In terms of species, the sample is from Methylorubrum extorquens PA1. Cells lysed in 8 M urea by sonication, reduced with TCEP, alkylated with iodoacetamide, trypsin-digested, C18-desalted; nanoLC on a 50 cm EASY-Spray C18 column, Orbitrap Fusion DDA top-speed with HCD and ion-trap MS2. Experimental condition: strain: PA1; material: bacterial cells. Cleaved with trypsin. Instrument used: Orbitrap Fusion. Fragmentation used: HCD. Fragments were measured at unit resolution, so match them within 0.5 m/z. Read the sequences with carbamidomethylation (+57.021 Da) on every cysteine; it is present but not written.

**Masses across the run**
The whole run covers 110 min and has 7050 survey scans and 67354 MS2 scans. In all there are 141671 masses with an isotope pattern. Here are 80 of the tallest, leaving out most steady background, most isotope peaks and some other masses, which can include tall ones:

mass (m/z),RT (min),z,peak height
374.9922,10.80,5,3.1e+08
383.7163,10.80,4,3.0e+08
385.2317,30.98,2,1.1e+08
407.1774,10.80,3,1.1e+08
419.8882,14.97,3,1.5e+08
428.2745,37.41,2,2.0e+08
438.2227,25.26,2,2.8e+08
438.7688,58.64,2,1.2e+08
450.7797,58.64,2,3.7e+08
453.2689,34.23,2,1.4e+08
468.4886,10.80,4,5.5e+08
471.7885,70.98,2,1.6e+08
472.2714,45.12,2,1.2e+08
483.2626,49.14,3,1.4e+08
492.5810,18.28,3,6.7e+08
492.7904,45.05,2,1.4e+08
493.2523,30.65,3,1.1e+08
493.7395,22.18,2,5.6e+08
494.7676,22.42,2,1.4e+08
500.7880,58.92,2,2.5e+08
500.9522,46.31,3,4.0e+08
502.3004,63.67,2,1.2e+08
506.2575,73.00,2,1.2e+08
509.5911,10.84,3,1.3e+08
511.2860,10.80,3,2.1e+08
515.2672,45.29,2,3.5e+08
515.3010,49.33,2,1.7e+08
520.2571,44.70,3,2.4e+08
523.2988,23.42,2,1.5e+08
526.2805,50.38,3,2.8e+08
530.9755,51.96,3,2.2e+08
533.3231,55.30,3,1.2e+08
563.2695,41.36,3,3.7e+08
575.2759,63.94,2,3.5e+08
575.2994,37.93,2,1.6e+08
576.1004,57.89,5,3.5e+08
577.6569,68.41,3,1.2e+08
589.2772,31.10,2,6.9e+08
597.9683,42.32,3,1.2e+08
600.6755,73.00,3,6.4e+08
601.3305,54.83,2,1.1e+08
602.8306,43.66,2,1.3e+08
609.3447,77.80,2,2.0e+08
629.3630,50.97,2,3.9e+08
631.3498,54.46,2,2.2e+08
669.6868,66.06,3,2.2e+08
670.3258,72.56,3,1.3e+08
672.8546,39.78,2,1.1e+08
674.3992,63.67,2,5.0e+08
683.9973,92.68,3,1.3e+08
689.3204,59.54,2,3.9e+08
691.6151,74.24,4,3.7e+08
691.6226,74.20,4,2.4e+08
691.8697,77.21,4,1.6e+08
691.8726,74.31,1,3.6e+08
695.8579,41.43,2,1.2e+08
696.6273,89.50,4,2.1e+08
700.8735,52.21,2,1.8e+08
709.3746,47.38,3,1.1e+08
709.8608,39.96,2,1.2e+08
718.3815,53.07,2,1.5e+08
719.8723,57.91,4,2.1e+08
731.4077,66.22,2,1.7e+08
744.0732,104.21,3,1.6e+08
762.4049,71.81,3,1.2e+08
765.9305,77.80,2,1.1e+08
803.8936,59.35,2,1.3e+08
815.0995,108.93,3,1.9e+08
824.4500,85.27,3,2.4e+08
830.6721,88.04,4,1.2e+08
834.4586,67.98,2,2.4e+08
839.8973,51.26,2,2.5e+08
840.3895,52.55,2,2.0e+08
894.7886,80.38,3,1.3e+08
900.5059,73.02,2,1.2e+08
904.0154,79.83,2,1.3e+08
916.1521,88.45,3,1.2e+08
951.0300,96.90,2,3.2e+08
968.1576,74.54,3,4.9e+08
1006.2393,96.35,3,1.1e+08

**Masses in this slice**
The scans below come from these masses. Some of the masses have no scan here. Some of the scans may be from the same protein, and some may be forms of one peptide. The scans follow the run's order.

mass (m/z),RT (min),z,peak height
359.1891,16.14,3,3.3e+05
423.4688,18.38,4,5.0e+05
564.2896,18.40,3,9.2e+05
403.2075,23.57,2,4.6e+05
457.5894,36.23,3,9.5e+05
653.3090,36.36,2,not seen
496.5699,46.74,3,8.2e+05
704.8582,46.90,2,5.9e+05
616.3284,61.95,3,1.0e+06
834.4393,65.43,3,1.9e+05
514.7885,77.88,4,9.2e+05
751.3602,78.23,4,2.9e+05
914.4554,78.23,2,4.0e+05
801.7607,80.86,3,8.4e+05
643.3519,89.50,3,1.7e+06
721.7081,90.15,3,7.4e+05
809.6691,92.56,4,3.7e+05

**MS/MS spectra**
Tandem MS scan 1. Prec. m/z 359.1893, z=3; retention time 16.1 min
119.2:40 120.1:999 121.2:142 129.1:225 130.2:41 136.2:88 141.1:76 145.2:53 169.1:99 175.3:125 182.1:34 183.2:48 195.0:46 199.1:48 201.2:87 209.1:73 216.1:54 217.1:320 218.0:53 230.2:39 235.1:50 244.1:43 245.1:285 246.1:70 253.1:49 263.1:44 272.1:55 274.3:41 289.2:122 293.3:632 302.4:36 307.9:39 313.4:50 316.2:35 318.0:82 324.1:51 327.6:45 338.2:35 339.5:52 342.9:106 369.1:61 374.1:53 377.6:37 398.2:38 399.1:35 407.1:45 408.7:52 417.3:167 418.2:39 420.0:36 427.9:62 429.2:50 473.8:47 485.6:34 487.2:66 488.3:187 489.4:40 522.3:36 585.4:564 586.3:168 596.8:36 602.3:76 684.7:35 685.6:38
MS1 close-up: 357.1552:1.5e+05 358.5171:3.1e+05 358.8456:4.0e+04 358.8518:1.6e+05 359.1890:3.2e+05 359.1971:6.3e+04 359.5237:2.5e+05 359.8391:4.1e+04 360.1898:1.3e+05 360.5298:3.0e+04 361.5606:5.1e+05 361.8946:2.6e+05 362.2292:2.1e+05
Assignments: y(1) +R (175.3), y(3) +GG (289.2), y(4) +K (417.3), y(5) +A (488.3), y(6) +P (585.4), y(6)^2 (293.3), y(7)^2 +V (342.9), b(2) +FD (263.1), b(3)-H2O (374.1), b(2)-H2O or y(5)^2 (245.1), imm. F (120.1), y(4) iso1 (418.2), y(5) iso1 (489.4), y(6) iso1 (586.3)
First choice: FDEVPAKGGR (very high, 99%)
Protein: Formate dehydrogenase alpha subunit (Tat pathway signal) (fdh3A, A0A1P8QL43, Methylorubrum extorquens)

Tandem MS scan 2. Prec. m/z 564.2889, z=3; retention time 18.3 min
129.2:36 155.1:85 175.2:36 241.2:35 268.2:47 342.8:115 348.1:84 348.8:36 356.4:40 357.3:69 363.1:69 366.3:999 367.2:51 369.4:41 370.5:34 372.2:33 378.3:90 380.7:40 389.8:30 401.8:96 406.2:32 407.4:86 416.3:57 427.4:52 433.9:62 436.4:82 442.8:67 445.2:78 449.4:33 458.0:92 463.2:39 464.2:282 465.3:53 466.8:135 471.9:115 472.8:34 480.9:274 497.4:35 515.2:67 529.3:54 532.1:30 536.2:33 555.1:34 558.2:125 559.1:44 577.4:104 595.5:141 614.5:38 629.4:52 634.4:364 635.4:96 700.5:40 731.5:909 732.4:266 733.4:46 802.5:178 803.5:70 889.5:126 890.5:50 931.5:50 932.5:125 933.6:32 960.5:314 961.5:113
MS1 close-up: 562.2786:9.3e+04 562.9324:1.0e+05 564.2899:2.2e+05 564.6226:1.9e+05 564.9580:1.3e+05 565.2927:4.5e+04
Assignments: y(1) +R (175.2), y(3) +ST (363.1), y(4) +T (464.2), y(5) +I (577.4), y(6) +G (634.4), y(7) +P (731.5), y(7)^2 (366.3), y(8) +A (802.5), y(8)^2 (401.8), y(9) +E (931.5), y(10)^2 +M (532.1), b(5) (629.4), b(6)^2 +M (380.7), b(7) +E (889.5), b(7)^2 (445.2), b(8) +A (960.5), b(8)^2 (480.9), b(9)^2 +P (529.3), b(10)^2 +G (558.2), b(11)^2 +I (614.5), b(2)-NH3 (241.2), b(7)-H2O^2 (436.4), b(8)-H2O^2 (471.9), y(4) iso1 (465.3), y(6) iso1 (635.4), y(8) iso1 (803.5), b(7) iso1 (890.5), b(8) iso1 (961.5)
First choice: TRKENMEAPGITSTR (very high, 99%)
Protein: Formate dehydrogenase alpha subunit (Tat pathway signal) (fdh3A, A0A1P8QL43, Methylorubrum extorquens)

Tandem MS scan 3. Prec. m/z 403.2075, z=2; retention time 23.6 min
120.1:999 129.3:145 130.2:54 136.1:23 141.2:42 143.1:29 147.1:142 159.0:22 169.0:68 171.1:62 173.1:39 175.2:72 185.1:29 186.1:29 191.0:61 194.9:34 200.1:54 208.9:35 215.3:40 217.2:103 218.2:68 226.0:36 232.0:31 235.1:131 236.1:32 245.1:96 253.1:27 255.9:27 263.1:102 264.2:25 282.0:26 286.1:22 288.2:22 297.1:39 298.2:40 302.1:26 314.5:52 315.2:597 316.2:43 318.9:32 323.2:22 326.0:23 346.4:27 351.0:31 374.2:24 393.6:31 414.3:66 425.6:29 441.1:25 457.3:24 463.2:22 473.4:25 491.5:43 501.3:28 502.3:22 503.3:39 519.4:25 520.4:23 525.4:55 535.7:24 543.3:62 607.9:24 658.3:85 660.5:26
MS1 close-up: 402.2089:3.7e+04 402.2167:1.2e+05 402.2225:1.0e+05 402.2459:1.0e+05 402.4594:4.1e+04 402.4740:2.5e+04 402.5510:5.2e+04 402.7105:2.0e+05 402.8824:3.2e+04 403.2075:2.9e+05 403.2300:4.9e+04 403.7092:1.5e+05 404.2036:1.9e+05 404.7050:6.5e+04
Relative to scan 1, the neutral mass is about 270.15 Da lighter. The peaks in common include scan 1's b(2). Moved by the same mass: that scan's y(4) to 147.1 (y(1) here), y(5) to 218.2 (y(2) here), y(6) to 315.2 (y(3) here).
Assignments: y(1) +K (147.1), y(2) +A (218.2), y(3) +P (315.2), y(4) +V (414.3), y(5) +E (543.3), y(6) +D (658.3), b(2) +FD (263.1), y(2)-H2O (200.1), y(3)-H2O (297.1), y(3)-NH3 (298.2), b(2)-H2O (245.1), b(3)-H2O (374.2), a(2) (235.1)
First choice: FDEVPAK (very high, 99%)
Protein: Formate dehydrogenase alpha subunit (Tat pathway signal) (fdh3A, A0A1P8QL43, Methylorubrum extorquens)

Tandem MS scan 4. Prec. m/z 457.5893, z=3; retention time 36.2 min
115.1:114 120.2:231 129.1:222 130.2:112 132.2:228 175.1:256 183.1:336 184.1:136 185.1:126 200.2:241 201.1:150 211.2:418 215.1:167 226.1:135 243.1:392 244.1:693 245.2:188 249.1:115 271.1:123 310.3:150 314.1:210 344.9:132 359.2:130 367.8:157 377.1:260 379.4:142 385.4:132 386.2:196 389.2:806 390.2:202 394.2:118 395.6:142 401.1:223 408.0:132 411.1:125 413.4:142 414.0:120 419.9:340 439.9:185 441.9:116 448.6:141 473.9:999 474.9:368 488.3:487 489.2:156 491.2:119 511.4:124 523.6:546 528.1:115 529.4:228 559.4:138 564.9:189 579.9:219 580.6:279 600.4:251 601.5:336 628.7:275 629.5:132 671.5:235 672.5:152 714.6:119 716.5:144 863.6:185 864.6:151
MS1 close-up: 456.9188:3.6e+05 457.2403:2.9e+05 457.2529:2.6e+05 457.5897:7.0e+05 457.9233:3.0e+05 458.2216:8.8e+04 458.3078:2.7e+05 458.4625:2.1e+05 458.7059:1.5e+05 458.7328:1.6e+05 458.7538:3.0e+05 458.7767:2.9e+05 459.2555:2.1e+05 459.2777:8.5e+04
Assignments: y(1) +R (175.1), y(3) +TL (389.2), y(4) +V (488.3), y(5) +L (601.5), y(6) +D (716.5), y(7) +F (863.6), y(9)^2 +HK (564.9), y(10)^3 +Q (419.9), b(2) +NQ (243.1), b(2)-NH3 (226.1), a(2) (215.1), imm. F (120.2), y(3) iso1 (390.2), y(4) iso1 (489.2)
First choice: NQHKFDLVTLR (very high, 98%)
Protein: Formate dehydrogenase alpha subunit (Tat pathway signal) (fdh3A, A0A1P8QL43, Methylorubrum extorquens)

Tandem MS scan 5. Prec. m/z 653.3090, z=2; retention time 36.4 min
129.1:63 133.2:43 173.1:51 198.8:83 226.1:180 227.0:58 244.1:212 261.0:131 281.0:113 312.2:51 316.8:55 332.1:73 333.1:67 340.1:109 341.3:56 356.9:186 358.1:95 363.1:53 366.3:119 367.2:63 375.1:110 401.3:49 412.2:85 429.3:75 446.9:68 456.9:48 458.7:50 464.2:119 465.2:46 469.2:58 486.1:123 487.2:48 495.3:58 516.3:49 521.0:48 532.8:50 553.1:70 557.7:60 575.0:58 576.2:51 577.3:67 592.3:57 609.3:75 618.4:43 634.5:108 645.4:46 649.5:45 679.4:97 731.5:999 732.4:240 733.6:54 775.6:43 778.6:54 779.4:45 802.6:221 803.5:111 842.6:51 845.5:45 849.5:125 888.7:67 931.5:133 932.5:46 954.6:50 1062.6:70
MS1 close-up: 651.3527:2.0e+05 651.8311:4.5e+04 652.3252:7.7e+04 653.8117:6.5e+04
Compared with scan 2, this peptide measures about 385.24 Da lighter. Shared peaks include that scan's y(3), y(4), y(5), y(6), y(7), y(7)^2, y(8) and y(9). Shifted by that mass: that scan's b(5) to 244.1 (b(2) here).
Assignments: y(3) +STR (363.1), y(4) +T (464.2), y(5) +I (577.3), y(6) +G (634.5), y(7) +P (731.5), y(7)^2 (366.3), y(8) +A (802.6), y(9) +E (931.5), y(10) +M (1062.6), b(2) +EN (244.1), b(3) +M (375.1), b(2)-H2O (226.1), b(4)-H2O (486.1), y(4) iso1 (465.2), y(7) iso1 (732.4), y(8) iso1 (803.5), y(9) iso1 (932.5)
First choice: ENMEAPGITSTR (very high, 99%)
Protein: Formate dehydrogenase alpha subunit (Tat pathway signal) (fdh3A, A0A1P8QL43, Methylorubrum extorquens)

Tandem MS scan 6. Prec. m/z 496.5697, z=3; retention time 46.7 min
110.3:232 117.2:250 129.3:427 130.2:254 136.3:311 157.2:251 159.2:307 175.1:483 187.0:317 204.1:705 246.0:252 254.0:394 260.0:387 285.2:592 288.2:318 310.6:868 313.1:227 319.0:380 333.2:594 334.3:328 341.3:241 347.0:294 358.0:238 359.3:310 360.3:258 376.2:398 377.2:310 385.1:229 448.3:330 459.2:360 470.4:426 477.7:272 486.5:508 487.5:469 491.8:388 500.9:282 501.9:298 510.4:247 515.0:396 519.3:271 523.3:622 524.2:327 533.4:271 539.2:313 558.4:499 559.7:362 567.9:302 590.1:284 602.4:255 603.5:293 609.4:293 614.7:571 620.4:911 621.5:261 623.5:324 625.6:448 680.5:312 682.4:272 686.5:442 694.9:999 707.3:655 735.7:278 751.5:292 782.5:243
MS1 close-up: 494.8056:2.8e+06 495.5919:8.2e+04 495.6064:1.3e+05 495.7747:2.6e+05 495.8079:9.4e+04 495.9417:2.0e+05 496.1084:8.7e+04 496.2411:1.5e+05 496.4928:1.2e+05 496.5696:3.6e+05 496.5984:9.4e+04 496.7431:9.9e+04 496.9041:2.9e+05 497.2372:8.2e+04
Assignments: y(2) +GK (204.1), y(4) +GN[+0.9840] (376.2), y(5) +F (523.3), y(6) +P (620.4), y(7) +S (707.3), y(10)^2 +HGV (500.9), y(11)^2 +D (558.4), y(12)^2 +L (614.7), y(13)^2 +C (694.9), b(2) +VC (260.0), b(5)^2 +LDH (313.1), b(6) +G (682.4), y(6) iso1 (621.5)
First choice: VCLDHGVSPFGN[+0.9840]GK (very high, 98%)
Protein: Formate dehydrogenase alpha subunit (Tat pathway signal) (fdh3A, A0A1P8QL43, Methylorubrum extorquens)

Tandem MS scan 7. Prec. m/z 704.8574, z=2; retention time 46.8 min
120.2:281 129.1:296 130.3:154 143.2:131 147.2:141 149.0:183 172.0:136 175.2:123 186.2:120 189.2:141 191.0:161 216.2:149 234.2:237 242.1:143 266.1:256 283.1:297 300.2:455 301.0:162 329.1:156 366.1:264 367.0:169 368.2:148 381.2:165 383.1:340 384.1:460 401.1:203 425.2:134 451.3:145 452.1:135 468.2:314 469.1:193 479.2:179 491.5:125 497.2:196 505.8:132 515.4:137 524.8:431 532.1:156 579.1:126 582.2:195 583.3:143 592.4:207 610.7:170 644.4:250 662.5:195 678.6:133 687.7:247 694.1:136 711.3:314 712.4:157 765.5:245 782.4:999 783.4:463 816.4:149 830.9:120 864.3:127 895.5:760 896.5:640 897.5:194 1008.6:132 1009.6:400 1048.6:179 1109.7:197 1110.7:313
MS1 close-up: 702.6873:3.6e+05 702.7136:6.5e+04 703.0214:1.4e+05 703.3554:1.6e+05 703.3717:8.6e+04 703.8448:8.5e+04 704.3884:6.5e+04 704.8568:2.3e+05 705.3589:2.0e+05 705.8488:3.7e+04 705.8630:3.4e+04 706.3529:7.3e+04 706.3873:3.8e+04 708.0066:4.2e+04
Assignments: y(1) +K (147.2), y(2) +S (234.2), y(3) +F (381.2), y(4) +S (468.2), y(5) +N (582.2), y(6) +E (711.3), y(7) +A (782.4), y(8) +L (895.5), y(9) +L (1008.6), y(10) +T (1109.7), b(2) +NG (172.0), b(3) +Q (300.2), b(4) +T (401.1), y(1)-H2O (129.1), y(2)-H2O (216.2), y(4)-NH3 (451.3), b(3)-NH3 (283.1), b(4)-H2O (383.1), b(4)-NH3 (384.1), b(5)-NH3 (497.2), imm. F (120.2), y(6) iso1 (712.4), y(7) iso1 (783.4)
First choice: NGQTLLAENSFSK (very high, 99%)
Protein: Formate dehydrogenase alpha subunit (Tat pathway signal) (fdh3A, A0A1P8QL43, Methylorubrum extorquens)

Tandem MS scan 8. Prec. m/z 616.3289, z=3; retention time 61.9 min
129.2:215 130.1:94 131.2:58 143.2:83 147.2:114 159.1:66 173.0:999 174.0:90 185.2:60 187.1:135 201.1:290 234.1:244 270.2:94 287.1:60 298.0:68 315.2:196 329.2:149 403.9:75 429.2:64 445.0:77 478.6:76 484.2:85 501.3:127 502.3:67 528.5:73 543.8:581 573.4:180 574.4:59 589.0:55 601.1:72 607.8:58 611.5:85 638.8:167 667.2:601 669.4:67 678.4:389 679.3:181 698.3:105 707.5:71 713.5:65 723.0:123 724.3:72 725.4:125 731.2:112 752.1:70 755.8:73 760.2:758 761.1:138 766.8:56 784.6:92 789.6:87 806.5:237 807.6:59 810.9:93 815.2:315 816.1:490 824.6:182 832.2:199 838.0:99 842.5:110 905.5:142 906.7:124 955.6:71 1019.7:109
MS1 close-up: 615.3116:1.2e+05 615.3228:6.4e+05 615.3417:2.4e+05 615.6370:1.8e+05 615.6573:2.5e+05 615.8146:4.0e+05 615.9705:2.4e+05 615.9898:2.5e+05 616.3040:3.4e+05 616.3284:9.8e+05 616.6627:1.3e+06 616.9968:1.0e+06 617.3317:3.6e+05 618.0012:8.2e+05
Assignments: y(1) +K (147.2), y(2) +S (234.1), y(6) (678.4), y(7) +K (806.5), y(7)^2 (403.9), y(8) +V (905.5), y(11)^2 +EQI (638.8), y(12)^2 +G (667.2), y(13)^2 +W (760.2), b(2) +SI (201.1), b(3) +Q (329.2), b(12)^2 (669.4), a(2) (173.0), imm. W (159.1), y(6) iso1 (679.3)
First choice: SIQWGEQIVKPAFESK (very high, 99%)
Protein: Formate dehydrogenase alpha subunit (Tat pathway signal) (fdh3A, A0A1P8QL43, Methylorubrum extorquens)

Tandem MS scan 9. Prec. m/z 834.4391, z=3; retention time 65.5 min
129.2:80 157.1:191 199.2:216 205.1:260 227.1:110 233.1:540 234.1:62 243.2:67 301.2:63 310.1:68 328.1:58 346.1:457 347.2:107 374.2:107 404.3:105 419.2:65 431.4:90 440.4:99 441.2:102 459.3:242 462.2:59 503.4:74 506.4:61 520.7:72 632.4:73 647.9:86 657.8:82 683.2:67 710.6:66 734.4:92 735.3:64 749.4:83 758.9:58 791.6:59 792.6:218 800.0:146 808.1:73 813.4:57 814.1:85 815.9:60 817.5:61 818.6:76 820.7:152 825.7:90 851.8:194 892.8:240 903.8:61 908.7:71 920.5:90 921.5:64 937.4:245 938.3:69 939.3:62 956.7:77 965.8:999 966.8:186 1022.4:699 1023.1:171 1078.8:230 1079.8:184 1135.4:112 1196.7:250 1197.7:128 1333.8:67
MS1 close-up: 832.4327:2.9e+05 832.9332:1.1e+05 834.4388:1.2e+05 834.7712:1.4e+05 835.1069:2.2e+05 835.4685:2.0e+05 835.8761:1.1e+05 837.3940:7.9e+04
Assignments: y(4) (404.3), y(5) +V (503.4), y(11) (1196.7), y(12) +H (1333.8), y(16)^2 (851.8), y(17)^2 +N (908.7), y(18)^2 +G (937.4), y(19)^2 +G (965.8), y(20)^2 +L (1022.4), y(21)^2 +I (1078.8), y(22)^2 +I (1135.4), b(2) +TM (233.1), b(3) +I (346.1), b(4) +I (459.3), b(3)-H2O (328.1), b(4)-H2O (441.2), b(15)-H2O^2 (749.4), a(2) (205.1), a(4) (431.4), y(11) iso1 (1197.7)
First choice: TMIILGGNPAEAHPISMQHVLSGK (high, 90%)
Protein: Formate dehydrogenase alpha subunit (Tat pathway signal) (fdh3A, A0A1P8QL43, Methylorubrum extorquens)

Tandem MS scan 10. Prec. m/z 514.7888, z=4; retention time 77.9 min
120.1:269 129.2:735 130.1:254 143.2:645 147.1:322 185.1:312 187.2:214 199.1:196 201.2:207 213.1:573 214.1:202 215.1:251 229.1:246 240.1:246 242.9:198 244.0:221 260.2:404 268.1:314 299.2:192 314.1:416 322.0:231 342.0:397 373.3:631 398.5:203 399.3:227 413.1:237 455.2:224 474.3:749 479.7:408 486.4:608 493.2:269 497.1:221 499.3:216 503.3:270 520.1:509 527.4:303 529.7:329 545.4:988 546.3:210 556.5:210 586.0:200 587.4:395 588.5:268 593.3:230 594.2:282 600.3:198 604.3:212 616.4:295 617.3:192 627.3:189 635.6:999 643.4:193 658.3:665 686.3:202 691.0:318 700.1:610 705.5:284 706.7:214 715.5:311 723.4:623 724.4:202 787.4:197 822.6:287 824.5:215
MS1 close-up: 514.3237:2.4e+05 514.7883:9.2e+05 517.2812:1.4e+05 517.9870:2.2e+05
Assignments: y(1) +K (147.1), y(2) +L (260.2), y(3) +I (373.3), y(3)^2 (187.2), y(4) +T (474.3), y(5) +A (545.4), y(6) +L (658.3), y(7) +E (787.4), y(13)^3 (486.4), b(3) +KLG (299.2), b(5) +WD (600.3), b(9)^2 (529.7), b(11)^2 +PD (635.6), b(12)^2 +E (700.1), y(5) iso1 (546.3)
First choice: KLGWDKDLTPDELATILK (very high, 99%)
Protein: Formate dehydrogenase alpha subunit (Tat pathway signal) (fdh3A, A0A1P8QL43, Methylorubrum extorquens)

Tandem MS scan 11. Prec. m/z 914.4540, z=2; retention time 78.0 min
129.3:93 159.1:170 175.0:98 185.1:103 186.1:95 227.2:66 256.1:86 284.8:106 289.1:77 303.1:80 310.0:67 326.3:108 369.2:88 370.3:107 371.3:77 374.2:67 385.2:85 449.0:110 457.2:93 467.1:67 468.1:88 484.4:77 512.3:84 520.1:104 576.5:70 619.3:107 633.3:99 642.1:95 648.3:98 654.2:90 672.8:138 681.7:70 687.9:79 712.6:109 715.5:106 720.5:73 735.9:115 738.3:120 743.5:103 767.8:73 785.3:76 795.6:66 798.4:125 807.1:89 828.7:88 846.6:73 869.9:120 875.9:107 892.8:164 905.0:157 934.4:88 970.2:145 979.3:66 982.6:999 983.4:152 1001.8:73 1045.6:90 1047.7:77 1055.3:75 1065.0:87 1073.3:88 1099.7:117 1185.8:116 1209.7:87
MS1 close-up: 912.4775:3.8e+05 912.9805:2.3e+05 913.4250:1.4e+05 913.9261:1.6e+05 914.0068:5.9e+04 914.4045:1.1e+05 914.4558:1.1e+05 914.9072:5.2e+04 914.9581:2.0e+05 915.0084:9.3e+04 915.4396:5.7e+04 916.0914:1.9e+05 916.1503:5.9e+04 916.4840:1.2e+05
Assignments: y(1) +R (175.0), y(2) +Q (303.1), y(8) (982.6), y(10) +NL (1209.7), b(3) +WFD (449.0), b(4) +A (520.1), b(5) +V (619.3), b(7) +NL (846.6)
First choice: WFDAVNLPPEQIDQR (very low, 35%)
Protein: Formate dehydrogenase alpha subunit (Tat pathway signal) (fdh3A, A0A1P8QL43, Methylorubrum extorquens), if the peptide is right

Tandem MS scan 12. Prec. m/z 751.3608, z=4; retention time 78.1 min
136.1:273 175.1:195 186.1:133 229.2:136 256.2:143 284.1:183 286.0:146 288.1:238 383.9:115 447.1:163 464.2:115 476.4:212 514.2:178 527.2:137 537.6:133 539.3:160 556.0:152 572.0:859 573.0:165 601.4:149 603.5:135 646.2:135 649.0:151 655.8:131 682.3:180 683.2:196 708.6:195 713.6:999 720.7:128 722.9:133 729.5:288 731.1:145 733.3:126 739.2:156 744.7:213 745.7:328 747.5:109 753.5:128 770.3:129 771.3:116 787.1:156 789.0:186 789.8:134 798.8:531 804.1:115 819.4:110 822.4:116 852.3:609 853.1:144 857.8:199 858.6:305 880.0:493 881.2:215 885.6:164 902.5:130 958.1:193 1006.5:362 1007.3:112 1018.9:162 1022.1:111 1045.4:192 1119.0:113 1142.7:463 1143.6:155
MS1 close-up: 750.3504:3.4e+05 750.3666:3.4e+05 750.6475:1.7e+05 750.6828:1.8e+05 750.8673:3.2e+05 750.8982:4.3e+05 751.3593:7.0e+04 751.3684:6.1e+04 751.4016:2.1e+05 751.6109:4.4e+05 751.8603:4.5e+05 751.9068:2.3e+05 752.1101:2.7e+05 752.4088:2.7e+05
Assignments: y(1) +R (175.1), y(2) +L (288.1), y(4) +PE (514.2), y(7) +WGK (885.6), y(8) +C (1045.4), y(9) +P (1142.7), y(9)^2 (572.0), y(11)^2 +PW (713.6), y(13)^2 +GL (798.8), y(14)^2 +Y (880.0), y(16)^2 +DY (1018.9), b(5) (527.2), b(8) +PEV (852.3), b(14)^2 (733.3), y(6)-NH3 (682.3), imm. Y (136.1), y(9) iso1 (1143.6)
First choice: APKDDPEVGGDYYGLPWPCWGKPELR (very high, 99%)
Protein: Formate dehydrogenase alpha subunit (Tat pathway signal) (fdh3A, A0A1P8QL43, Methylorubrum extorquens)

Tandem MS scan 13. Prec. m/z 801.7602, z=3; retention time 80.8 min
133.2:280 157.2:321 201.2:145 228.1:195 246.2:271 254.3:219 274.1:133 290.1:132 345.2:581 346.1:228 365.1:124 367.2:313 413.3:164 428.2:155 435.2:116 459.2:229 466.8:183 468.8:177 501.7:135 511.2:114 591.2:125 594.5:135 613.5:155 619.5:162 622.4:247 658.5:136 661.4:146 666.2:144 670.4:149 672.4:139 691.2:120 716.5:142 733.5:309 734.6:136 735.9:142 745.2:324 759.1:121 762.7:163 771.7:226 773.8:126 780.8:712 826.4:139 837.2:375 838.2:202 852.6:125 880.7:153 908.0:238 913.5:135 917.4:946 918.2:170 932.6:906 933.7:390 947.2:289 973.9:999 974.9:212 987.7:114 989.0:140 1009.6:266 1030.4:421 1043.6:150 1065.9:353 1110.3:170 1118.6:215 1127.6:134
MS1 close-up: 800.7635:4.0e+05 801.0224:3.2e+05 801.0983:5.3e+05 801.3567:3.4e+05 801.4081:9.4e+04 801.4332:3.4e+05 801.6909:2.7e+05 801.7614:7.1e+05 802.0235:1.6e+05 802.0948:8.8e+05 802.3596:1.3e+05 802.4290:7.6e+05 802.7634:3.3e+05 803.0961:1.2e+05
Assignments: y(3) +IFR (435.2), y(9) (932.6), y(9)^2 (466.8), y(13)^2 (666.2), y(15)^2 +TG (745.2), y(16)^2 +A (780.8), y(17)^2 +L (837.2), y(18)^2 +C (917.4), y(19)^2 +L (973.9), y(20)^2 +I (1030.4), y(21)^2 +C (1110.3), b(3) +ALC (345.2), b(11)^2 (594.5), b(13)^2 +VG (672.4), y(10)-NH3 (1043.6), b(7)-H2O (826.4), a(2) or y(1)-H2O (157.2), y(9) iso1 (933.7)
First choice: ALCILCLATGNVGKPGTGANIFR (high, 90%)
Protein: Formate dehydrogenase alpha subunit (Tat pathway signal) (fdh3A, A0A1P8QL43, Methylorubrum extorquens)

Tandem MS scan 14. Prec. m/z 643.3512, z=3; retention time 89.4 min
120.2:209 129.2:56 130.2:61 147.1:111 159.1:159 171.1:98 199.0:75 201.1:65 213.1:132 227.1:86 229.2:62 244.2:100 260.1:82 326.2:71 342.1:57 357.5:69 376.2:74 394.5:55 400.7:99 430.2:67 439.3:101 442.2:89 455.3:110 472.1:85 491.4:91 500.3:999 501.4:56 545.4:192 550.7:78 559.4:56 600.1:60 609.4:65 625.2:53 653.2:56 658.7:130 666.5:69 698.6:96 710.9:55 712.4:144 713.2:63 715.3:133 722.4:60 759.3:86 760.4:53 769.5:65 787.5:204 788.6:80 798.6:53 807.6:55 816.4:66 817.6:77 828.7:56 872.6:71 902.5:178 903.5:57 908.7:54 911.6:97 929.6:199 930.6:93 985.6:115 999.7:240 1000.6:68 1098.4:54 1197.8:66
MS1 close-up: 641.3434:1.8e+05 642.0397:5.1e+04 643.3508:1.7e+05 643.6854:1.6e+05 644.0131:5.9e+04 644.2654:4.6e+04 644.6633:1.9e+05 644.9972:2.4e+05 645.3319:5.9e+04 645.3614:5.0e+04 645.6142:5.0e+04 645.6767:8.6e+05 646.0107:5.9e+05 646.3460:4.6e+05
Relative to scan 10, the neutral mass is about 128.09 Da lighter. Recurring here: that scan's y(1), y(2), y(5), y(6) and y(7). Moved by the same mass: that scan's b(3) to 171.1 (b(2) here), b(5) to 472.1 (b(4) here).
Assignments: y(1) +K (147.1), y(2) +L (260.1), y(5) +ATI (545.4), y(6) +L (658.7), y(7) +E (787.5), y(8) +D (902.5), y(9) +P (999.7), y(9)^2 (500.3), b(2) +LG (171.1), b(4) +WD (472.1), b(6) +KD (715.3), b(8) +LT (929.6), y(1)-NH3 (130.2), y(9)-H2O^2 (491.4), imm. W (159.1), y(7) iso1 (788.6), y(8) iso1 (903.5), b(8) iso1 (930.6), y(9) iso1 (1000.6)
First choice: LGWDKDLTPDELATILK (very high, 99%)
Protein: Formate dehydrogenase alpha subunit (Tat pathway signal) (fdh3A, A0A1P8QL43, Methylorubrum extorquens)

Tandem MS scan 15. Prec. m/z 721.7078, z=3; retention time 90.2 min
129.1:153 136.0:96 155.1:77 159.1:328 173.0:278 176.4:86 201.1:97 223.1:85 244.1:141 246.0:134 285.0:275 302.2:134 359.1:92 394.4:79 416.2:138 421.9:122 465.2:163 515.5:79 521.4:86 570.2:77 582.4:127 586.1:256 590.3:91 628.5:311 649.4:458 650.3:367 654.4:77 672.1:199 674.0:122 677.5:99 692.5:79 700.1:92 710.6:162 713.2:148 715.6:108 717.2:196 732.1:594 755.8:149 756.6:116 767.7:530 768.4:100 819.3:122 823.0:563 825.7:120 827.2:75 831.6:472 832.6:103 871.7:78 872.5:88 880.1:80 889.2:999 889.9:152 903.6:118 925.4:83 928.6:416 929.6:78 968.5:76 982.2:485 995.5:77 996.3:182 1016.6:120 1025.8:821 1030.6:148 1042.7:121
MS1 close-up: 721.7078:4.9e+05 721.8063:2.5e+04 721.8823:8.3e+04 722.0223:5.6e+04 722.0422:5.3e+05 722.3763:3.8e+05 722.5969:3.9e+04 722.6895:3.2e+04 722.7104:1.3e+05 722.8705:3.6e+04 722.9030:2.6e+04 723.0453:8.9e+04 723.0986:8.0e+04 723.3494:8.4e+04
Assignments: y(3) +QIR (416.2), y(4) +V (515.5), y(5) +L (628.5), y(7) +DK (871.7), y(8) +G (928.6), y(9)^2 +I (521.4), y(10)^2 +E (586.1), y(12)^2 +YE (732.1), y(13)^2 +A (767.7), y(14)^2 +Q (831.6), y(15)^2 +D (889.2), y(16)^2 +W (982.2), y(17)^2 +S (1025.8), b(2) +IS (201.1), b(17)^2 (995.5), y(15)-H2O^2 (880.1), a(2) (173.0), a(3) (359.1), imm. Y (136.0), imm. W (159.1), y(8) iso1 (929.6)
First choice: ISWDQAYEEIGDKLVQIR (very high, 99%)
Protein: Formate dehydrogenase alpha subunit (Tat pathway signal) (fdh3A, A0A1P8QL43, Methylorubrum extorquens)

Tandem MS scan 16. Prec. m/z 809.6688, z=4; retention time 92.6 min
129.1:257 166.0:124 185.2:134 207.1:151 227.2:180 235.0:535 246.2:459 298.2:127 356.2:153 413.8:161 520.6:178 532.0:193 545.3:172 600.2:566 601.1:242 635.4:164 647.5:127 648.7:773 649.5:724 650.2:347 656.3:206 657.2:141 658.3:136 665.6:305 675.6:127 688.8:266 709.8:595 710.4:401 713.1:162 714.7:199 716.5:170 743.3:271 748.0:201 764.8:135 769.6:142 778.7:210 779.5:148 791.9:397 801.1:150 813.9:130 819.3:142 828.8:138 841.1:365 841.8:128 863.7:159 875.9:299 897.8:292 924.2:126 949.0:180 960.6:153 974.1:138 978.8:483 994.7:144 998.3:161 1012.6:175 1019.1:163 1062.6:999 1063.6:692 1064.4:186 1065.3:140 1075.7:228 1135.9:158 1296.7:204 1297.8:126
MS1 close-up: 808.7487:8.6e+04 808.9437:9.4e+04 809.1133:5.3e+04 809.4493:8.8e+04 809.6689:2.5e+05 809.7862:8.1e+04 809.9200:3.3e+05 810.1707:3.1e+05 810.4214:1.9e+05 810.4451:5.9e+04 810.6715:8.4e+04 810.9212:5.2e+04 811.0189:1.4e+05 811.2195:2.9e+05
Assignments: y(2) +AR (246.2), y(5) +ALD (545.3), y(10) (1062.6), y(10)^2 (532.0), y(12) +PH (1296.7), y(16)^2 (841.1), y(23)^3 (841.8), b(12)^2 (665.6), b(14)^2 +LL (778.7), y(15)^2 or b(22)^3 (791.9), y(10) iso1 (1063.6), y(12) iso1 (1297.8)
First choice: MPEAIDGMNKLELLVVADPHPTTFAALDAR (high, 90%)
Protein: Formate dehydrogenase alpha subunit (Tat pathway signal) (fdh3A, A0A1P8QL43, Methylorubrum extorquens)

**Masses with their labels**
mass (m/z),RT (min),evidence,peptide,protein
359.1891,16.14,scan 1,FDEVPAKGGR,fdh3A
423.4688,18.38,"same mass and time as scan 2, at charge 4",TRKENMEAPGITSTR,fdh3A
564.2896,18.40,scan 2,TRKENMEAPGITSTR,fdh3A
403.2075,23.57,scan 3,FDEVPAK,fdh3A
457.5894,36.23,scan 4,NQHKFDLVTLR,fdh3A
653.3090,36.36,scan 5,ENMEAPGITSTR,fdh3A
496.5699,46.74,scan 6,VCLDHGVSPFGN[+0.9840]GK,fdh3A
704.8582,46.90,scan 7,NGQTLLAENSFSK,fdh3A
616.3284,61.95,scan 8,SIQWGEQIVKPAFESK,fdh3A
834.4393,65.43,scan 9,TMIILGGNPAEAHPISMQHVLSGK,fdh3A
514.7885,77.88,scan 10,KLGWDKDLTPDELATILK,fdh3A
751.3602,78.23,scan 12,APKDDPEVGGDYYGLPWPCWGKPELR,fdh3A
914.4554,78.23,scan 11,WFDAVNLPPEQIDQR (only a guess),"fdh3A, if the peptide is right"
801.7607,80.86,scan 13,ALCILCLATGNVGKPGTGANIFR,fdh3A
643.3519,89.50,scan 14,LGWDKDLTPDELATILK,fdh3A
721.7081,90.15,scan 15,ISWDQAYEEIGDKLVQIR,fdh3A
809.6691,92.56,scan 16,MPEAIDGMNKLELLVVADPHPTTFAALDAR,fdh3A

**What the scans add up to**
- Scans 1, 2, 3, 4, 5, 6, 7, 8, 9, 10, 12, 13, 14, 15 and 16: 15 peptides of Formate dehydrogenase alpha subunit (Tat pathway signal) (fdh3A, A0A1P8QL43, Methylorubrum extorquens). These scans cover residues 141-158, 230-253, 373-395, 442-451, 455-469, 503-532, 557-572, 634-670, 700-712, 730-747 and 769-782 of its 980 residues. Scan 11 may belong here too.